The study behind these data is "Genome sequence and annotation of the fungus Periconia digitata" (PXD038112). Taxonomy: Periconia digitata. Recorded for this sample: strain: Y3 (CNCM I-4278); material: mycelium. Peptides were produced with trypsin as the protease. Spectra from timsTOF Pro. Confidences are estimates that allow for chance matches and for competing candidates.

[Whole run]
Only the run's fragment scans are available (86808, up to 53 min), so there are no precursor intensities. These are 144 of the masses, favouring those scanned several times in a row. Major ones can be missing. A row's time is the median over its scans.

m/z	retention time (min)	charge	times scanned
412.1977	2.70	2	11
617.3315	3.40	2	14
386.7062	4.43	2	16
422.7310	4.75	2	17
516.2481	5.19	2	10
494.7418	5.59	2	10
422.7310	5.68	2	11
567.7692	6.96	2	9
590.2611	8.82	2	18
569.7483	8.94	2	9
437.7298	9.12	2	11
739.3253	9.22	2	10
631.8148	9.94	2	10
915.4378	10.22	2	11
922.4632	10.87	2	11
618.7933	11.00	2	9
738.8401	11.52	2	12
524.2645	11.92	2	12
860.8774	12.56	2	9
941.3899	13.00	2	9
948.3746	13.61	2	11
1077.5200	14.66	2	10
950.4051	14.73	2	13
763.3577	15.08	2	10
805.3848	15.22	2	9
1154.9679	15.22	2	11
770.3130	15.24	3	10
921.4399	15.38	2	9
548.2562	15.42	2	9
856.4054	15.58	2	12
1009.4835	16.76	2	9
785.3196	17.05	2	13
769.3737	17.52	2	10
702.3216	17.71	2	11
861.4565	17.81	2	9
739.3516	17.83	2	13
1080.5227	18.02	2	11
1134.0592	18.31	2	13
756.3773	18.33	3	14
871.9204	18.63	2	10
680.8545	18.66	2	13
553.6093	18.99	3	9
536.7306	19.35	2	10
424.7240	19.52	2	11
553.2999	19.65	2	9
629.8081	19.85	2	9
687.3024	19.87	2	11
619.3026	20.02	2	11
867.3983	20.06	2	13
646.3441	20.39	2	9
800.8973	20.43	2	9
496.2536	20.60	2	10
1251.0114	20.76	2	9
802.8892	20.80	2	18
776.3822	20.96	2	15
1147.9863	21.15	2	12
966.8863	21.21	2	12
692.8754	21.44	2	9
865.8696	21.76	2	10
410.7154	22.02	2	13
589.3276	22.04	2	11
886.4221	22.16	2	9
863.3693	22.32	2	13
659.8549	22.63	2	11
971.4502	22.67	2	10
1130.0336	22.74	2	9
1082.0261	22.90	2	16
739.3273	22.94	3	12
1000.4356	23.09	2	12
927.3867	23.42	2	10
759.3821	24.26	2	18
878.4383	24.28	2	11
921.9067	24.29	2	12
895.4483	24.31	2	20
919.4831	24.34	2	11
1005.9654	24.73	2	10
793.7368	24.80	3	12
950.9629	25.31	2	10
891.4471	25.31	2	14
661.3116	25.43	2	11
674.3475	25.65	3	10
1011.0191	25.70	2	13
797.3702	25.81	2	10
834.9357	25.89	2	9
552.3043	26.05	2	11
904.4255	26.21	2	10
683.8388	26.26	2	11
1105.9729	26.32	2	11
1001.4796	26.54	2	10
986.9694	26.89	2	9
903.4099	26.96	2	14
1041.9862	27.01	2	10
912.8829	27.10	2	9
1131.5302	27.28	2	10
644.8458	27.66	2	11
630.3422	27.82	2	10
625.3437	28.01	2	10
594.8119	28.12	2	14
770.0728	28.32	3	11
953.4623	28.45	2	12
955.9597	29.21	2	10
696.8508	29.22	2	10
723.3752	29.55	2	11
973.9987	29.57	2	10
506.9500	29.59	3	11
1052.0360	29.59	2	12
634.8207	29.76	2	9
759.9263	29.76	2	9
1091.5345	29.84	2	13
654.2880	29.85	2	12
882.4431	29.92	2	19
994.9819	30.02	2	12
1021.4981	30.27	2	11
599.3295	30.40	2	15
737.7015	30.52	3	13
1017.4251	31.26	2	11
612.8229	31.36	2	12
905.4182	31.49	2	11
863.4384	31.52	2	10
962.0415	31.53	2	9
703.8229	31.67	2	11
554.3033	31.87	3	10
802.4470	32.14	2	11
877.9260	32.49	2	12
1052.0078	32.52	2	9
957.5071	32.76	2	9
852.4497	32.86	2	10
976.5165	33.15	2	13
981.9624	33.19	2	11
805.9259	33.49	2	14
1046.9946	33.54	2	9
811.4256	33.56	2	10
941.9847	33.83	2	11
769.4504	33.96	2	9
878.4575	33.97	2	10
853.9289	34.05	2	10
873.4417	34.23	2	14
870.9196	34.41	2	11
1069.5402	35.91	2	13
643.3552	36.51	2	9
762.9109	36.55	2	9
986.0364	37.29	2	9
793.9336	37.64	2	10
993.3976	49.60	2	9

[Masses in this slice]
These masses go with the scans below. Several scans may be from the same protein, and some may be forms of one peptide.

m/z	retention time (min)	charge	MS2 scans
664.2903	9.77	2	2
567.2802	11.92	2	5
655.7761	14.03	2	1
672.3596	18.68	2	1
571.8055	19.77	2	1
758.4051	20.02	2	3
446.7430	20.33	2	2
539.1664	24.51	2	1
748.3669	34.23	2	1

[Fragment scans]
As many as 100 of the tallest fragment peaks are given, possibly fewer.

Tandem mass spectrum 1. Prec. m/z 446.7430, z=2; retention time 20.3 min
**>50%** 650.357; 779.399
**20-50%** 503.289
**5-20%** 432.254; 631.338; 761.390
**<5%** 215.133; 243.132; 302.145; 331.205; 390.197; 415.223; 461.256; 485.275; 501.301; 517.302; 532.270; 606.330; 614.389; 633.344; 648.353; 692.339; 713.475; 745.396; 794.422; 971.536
Identified fragments:
331.205 y(3) +VGR
432.254 y(4) +T
503.289 y(5) +A
650.357 y(6) +F
779.399 y(7) +E
243.132 b(2) +IE
390.197 b(3) +F
415.223 y(4)-NH3
485.275 y(5)-H2O
761.390 y(7)-H2O
Ranked matches: {"IEFATVGR": "near certain"}

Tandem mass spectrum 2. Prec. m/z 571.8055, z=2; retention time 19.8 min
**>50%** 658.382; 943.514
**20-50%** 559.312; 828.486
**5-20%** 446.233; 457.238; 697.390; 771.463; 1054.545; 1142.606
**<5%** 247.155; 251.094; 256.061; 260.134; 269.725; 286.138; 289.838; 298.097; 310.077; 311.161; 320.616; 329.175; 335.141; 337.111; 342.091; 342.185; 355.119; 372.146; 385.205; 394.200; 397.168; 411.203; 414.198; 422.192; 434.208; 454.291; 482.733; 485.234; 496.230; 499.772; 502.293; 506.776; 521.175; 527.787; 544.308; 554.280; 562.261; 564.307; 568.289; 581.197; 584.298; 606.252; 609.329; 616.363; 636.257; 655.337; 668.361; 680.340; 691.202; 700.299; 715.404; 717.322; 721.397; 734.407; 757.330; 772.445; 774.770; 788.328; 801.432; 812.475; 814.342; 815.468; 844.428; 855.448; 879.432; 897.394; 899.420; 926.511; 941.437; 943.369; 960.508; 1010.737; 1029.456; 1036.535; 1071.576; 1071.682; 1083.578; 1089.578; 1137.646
Identified fragments:
446.233 y(4)
559.312 y(5) +L
658.382 y(6) +V
771.463 y(7) +I
828.486 y(8) +G
943.514 y(9) +D
1071.576 y(10) +Q
372.146 b(4)
485.234 b(5) +I
584.298 b(6) +V
697.390 b(7) +L
1054.545 y(10)-NH3
298.097 b(3)-NH3
355.119 b(4)-NH3
457.238 a(5)
1142.606 precursor
286.138 internal-DGI
385.205 internal-DGIV
Ranked matches: {"AQDGIVLAAER": "near certain"}

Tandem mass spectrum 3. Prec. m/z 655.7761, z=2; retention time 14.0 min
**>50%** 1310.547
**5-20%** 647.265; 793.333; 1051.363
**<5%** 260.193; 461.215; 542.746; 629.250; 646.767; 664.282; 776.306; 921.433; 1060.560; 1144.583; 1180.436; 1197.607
Identified fragments:
260.193 y(2) +LK
664.282 y(5) +EC[Carbamidomethyl]D
793.333 y(6) +E
921.433 y(7) +K
461.215 y(7)(2+)
542.746 y(8)(2+) +Y
647.265 b(5)
776.306 b(6) +E
1051.363 b(8) +C[Carbamidomethyl]D
629.250 b(5)-H2O
646.767 precursor-H2O(2+)
1310.547 precursor
Ranked matches: {"[Gln->pyro-Glu]-QDYKEEC[Carbamidomethyl]DLK": "near certain"}

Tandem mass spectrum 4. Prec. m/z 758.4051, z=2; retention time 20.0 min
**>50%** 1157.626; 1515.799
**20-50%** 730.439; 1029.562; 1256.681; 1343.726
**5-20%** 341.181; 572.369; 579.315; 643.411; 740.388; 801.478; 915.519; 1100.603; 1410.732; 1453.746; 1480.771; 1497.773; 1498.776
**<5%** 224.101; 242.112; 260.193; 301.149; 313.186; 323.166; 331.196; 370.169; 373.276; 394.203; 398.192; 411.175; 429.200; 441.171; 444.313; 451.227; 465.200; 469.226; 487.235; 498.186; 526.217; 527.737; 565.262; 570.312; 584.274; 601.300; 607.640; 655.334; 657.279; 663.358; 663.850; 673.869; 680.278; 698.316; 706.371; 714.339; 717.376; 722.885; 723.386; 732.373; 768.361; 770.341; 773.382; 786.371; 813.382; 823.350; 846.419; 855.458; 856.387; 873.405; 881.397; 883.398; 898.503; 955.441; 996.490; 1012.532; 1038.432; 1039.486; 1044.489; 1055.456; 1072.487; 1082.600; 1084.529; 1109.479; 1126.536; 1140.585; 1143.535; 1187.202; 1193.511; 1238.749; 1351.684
Identified fragments:
260.193 y(2) +LK
373.276 y(3) +L
444.313 y(4) +A
572.369 y(5) +Q
643.411 y(6) +A
730.439 y(7) +S
801.478 y(8) +A
915.519 y(9) +N
1029.562 y(10) +N
1100.603 y(11) +A
1157.626 y(12) +G
579.315 y(12)(2+)
1256.681 y(13) +V
1343.726 y(14) +S
722.885 y(15)(2+) +T
601.300 b(7)
786.371 b(9) +NA
873.405 b(10) +S
1072.487 b(12) +AQ
1143.535 b(13) +A
898.503 y(9)-NH3
1012.532 y(10)-NH3
1082.600 y(11)-H2O
1140.585 y(12)-NH3
570.312 y(12)-H2O(2+)
663.358 y(14)-H2O(2+)
663.850 y(14)-NH3(2+)
242.112 b(3)-H2O
341.181 b(4)-H2O
584.274 b(7)-NH3
698.316 b(8)-NH3
768.361 b(9)-H2O
856.387 b(10)-NH3
1055.456 b(12)-NH3
1351.684 b(15)-H2O
1515.799 precursor
313.186 internal-QAL
Ranked matches: {"ATSVGANNASAQALLK": "near certain"}

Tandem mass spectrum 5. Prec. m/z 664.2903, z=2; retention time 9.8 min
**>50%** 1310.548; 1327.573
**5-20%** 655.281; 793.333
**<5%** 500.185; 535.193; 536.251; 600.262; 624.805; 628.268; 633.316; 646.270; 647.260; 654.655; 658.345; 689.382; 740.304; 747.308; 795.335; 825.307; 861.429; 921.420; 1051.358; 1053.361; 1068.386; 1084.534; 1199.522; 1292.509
Against scan 3, the neutral mass is about 17.03 Da heavier. The peaks in common include that scan's y(7). Moved by the same mass: scan 3's b(6) to 793.333, b(8) to 1068.386.
Identified fragments:
921.420 y(7)
1199.522 y(9) +DY
600.262 y(9)(2+)
793.333 b(6)
1068.386 b(8) +C[Carbamidomethyl]D
646.270 b(5)-H2O
647.260 b(5)-NH3
1051.358 b(8)-NH3
655.281 precursor-H2O(2+)
1327.573 precursor
Ranked matches: {"QDYKEEC[Carbamidomethyl]DLK": "very likely"}

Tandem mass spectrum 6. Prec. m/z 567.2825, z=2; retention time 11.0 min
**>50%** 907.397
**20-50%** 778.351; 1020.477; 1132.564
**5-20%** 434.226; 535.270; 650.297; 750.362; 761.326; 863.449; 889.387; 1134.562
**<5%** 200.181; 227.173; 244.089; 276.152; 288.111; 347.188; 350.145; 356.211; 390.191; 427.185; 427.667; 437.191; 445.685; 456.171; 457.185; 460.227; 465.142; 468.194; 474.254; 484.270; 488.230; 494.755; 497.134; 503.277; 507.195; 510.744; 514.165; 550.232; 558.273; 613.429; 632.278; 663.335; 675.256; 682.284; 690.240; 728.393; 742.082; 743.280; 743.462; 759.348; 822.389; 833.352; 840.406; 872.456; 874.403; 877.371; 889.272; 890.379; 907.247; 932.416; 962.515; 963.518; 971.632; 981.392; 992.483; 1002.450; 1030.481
Identified fragments:
276.152 y(2) +EK
347.188 y(3) +A
434.226 y(4) +S
535.270 y(5) +T
650.297 y(6) +D
778.351 y(7) +Q
907.397 y(8) +E
1020.477 y(9) +L
510.744 y(9)(2+)
227.173 b(2) +LL
356.211 b(3) +E
484.270 b(4) +Q
632.278 y(6)-H2O
761.326 y(7)-NH3
889.387 y(8)-H2O
890.379 y(8)-NH3
445.685 y(8)-NH3(2+)
1002.450 y(9)-H2O
840.406 b(8)-H2O
558.273 precursor-H2O(2+)
244.089 internal-QD
Ranked matches: {"LLEQDTSAEK": "near certain"}

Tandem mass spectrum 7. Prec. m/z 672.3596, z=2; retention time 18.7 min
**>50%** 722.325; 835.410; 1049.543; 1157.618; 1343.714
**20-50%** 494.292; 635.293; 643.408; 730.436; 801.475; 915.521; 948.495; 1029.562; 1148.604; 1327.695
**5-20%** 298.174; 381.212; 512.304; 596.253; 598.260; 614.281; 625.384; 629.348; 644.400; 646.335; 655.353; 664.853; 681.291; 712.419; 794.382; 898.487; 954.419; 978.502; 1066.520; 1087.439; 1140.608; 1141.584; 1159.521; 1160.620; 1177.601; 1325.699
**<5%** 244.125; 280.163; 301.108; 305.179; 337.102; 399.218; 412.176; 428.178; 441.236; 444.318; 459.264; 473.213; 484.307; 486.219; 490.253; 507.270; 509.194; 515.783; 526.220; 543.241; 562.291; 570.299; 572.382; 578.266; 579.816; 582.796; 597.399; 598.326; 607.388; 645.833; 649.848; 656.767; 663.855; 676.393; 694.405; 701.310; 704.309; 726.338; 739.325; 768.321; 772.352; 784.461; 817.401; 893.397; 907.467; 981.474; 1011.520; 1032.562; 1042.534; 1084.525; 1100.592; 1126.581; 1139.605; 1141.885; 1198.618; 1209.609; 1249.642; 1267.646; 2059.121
Compared with scan 4, this peptide measures about 172.09 Da lighter. The peaks in common include that scan's y(5), y(6), y(7), y(8), y(9), y(10), y(11) and y(12). Moved by the same mass: that scan's b(9) to 614.281 (b(7) here), b(10) to 701.310 (b(8) here).
Identified fragments:
444.318 y(4)
572.382 y(5) +Q
643.408 y(6) +A
730.436 y(7) +S
801.475 y(8) +A
915.521 y(9) +N
1029.562 y(10) +N
1100.592 y(11) +A
1157.618 y(12) +G
244.125 b(3) +SVG
543.241 b(6) +ANN
614.281 b(7) +A
701.310 b(8) +S
772.352 b(9) +A
1084.525 b(12) +QAL
712.419 y(7)-H2O
784.461 y(8)-NH3
898.487 y(9)-NH3
1139.605 y(12)-H2O
1140.608 y(12)-NH3
570.299 y(12)-H2O(2+)
412.176 b(5)-NH3
526.220 b(6)-NH3
954.419 b(11)-NH3
1066.520 b(12)-H2O
663.855 precursor-NH3(2+)
1343.714 precursor
Ranked matches: {"SVGANNASAQALLK": "near certain"}

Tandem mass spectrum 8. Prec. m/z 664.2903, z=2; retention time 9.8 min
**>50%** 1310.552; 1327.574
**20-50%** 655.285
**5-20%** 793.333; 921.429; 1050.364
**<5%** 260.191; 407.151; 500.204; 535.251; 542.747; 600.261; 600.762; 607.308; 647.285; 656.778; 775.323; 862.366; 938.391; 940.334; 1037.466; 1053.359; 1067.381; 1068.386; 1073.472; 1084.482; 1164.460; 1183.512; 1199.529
The same precursor as scan 5 and at about the same time. The peaks in common include that scan's b(6), b(8), y(7), y(9) and y(9)(2+).
Identified fragments:
260.191 y(2) +LK
921.429 y(7)
1084.482 y(8) +Y
542.747 y(8)(2+)
1199.529 y(9) +D
600.261 y(9)(2+)
407.151 b(3) +QDY
535.251 b(4) +K
793.333 b(6) +EE
1068.386 b(8) +C[Carbamidomethyl]D
775.323 b(6)-H2O
1050.364 b(8)-H2O
1164.460 b(9)-NH3
655.285 precursor-H2O(2+)
1327.574 precursor
Ranked matches: {"QDYKEEC[Carbamidomethyl]DLK": "near certain"}

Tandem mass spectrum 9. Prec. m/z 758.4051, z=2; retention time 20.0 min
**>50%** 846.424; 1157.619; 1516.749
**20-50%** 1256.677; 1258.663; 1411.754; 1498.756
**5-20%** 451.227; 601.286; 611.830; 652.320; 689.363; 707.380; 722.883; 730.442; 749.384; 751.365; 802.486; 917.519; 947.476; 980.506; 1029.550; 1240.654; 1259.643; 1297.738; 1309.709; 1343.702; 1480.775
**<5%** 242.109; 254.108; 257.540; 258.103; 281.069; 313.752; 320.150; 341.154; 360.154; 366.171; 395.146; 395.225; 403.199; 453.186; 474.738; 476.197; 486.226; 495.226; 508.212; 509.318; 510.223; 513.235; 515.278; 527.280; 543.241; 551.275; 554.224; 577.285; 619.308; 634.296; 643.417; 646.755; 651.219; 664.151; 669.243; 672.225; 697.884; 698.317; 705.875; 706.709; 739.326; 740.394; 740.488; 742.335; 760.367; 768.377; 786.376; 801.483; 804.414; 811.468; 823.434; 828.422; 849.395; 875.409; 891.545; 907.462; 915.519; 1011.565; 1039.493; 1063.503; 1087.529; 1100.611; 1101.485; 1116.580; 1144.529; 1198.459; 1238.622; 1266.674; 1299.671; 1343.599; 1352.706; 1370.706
Same precursor as scan 4 and at about the same time. Shared peaks include that scan's y(8), y(9), y(10), y(11), y(12), y(13), y(14) and y(15)(2+).
Identified fragments:
643.417 y(6)
730.442 y(7) +S
801.483 y(8) +A
915.519 y(9) +N
1029.550 y(10) +N
515.278 y(10)(2+)
1100.611 y(11) +A
1157.619 y(12) +G
1256.677 y(13) +V
1343.702 y(14) +S
722.883 y(15)(2+) +T
601.286 b(7)
786.376 b(9) +NA
1011.565 y(10)-H2O
242.109 b(3)-H2O
698.317 b(8)-NH3
768.377 b(9)-H2O
1238.622 b(14)-H2O
1352.706 b(15)-NH3
Ranked matches: {"ATSVGANNASAQALLK": "near certain"}

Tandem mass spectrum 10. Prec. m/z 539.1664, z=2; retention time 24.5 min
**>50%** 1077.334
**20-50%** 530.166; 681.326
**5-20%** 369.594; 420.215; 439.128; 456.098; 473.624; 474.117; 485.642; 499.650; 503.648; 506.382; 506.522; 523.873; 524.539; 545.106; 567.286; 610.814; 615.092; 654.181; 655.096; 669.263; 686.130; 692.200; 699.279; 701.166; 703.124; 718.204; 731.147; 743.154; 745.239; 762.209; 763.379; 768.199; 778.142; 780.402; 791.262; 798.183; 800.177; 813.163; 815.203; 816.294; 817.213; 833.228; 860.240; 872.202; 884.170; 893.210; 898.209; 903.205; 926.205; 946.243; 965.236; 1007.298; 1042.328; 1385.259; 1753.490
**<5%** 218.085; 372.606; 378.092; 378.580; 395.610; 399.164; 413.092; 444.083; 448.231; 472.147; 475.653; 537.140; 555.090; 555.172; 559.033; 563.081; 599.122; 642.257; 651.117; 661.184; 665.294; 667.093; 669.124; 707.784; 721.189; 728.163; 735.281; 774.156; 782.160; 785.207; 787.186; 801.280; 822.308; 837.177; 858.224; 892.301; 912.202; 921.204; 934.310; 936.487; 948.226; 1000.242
Identified fragments:
661.184 y(5)
762.209 y(6) +T
599.122 b(5)
946.243 b(8) +MSE
530.166 precursor-H2O(2+)
Ranked matches: {"AEDTEMSEL + an iron(III) ion in place of three protons (+52.911 Da) (site open)": "toss-up"}

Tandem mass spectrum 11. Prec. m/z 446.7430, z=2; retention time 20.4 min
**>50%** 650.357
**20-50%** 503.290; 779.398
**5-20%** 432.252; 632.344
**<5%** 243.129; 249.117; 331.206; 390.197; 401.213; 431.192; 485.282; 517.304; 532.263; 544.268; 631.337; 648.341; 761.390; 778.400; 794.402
The same precursor as scan 1 and at about the same time. The peaks in common include scan 1's b(2), b(3), y(3), y(4), y(5), y(6) and y(7).
Identified fragments:
331.206 y(3) +VGR
432.252 y(4) +T
503.290 y(5) +A
650.357 y(6) +F
779.398 y(7) +E
243.129 b(2) +IE
390.197 b(3) +F
485.282 y(5)-H2O
632.344 y(6)-H2O
761.390 y(7)-H2O
544.268 b(5)-H2O
Ranked matches: {"IEFATVGR": "near certain"}

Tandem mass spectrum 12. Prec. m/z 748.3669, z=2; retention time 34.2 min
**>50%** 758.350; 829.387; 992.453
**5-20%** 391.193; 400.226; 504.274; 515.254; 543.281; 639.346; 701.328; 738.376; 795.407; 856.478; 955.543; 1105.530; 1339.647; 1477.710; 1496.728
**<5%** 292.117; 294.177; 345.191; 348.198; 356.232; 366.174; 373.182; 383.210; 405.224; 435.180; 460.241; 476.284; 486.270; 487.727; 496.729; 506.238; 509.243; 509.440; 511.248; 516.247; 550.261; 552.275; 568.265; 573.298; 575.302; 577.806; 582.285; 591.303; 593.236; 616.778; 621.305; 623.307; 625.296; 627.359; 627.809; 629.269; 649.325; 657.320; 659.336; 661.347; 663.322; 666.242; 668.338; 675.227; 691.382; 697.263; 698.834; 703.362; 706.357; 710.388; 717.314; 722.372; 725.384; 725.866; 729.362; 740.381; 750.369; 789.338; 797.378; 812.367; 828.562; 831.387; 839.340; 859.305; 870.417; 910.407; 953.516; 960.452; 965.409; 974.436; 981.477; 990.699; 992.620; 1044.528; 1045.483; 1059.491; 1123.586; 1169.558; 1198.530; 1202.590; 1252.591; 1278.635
Identified fragments:
400.226 y(3) +PQR
515.254 y(4) +D
701.328 y(5) +W
758.350 y(6) +G
829.387 y(7) +A
992.453 y(8) +Y
496.729 y(8)(2+)
1105.530 y(9) +I
1252.591 y(10) +F
1339.647 y(11) +S
391.193 b(4)
504.274 b(5) +I
738.376 b(7) +YA
795.407 b(8) +G
981.477 b(9) +W
812.367 y(7)-NH3
974.436 y(8)-H2O
487.727 y(8)-H2O(2+)
373.182 b(4)-H2O
486.270 b(5)-H2O
649.325 b(6)-H2O
476.284 a(5)
511.248 internal-SFIY
Ranked matches: {"GVSFIYAGWDPQR": "near certain"}

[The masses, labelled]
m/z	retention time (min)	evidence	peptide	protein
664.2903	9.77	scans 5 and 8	QDYKEEC[Carbamidomethyl]DLK	Proteasome subunit alpha type (A0A9W4U9R2)
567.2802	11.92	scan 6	LLEQDTSAEK	Proteasome subunit alpha type (A0A9W4U9R2)
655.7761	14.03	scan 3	[Gln->pyro-Glu]-QDYKEEC[Carbamidomethyl]DLK	Proteasome subunit alpha type (A0A9W4U9R2)
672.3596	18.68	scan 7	SVGANNASAQALLK	Proteasome subunit alpha type (A0A9W4U9R2)
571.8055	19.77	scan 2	AQDGIVLAAER	Proteasome subunit alpha type (A0A9W4U9R2)
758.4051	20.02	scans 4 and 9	ATSVGANNASAQALLK	Proteasome subunit alpha type (A0A9W4U9R2)
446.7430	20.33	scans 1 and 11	IEFATVGR	Proteasome subunit alpha type (A0A9W4U9R2)
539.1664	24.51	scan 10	AEDTEMSEL and an iron(III) ion in place of three protons (+52.911 Da), position not fixed by the fragments (only a guess)	Proteasome subunit alpha type (A0A9W4U9R2), if the peptide is right
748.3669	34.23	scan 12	GVSFIYAGWDPQR	Proteasome subunit alpha type (A0A9W4U9R2)

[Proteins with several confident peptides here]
- Scans 1, 2, 3, 4, 5, 6, 7, 8, 9, 11 and 12: 7 peptides of Proteasome subunit alpha type (PDIGIT_LOCUS4998, A0A9W4U9R2). These scans cover residues 39-49, 55-64, 131-143, 161-186 and 210-217 of its 253 residues. Scan 10 may belong here too.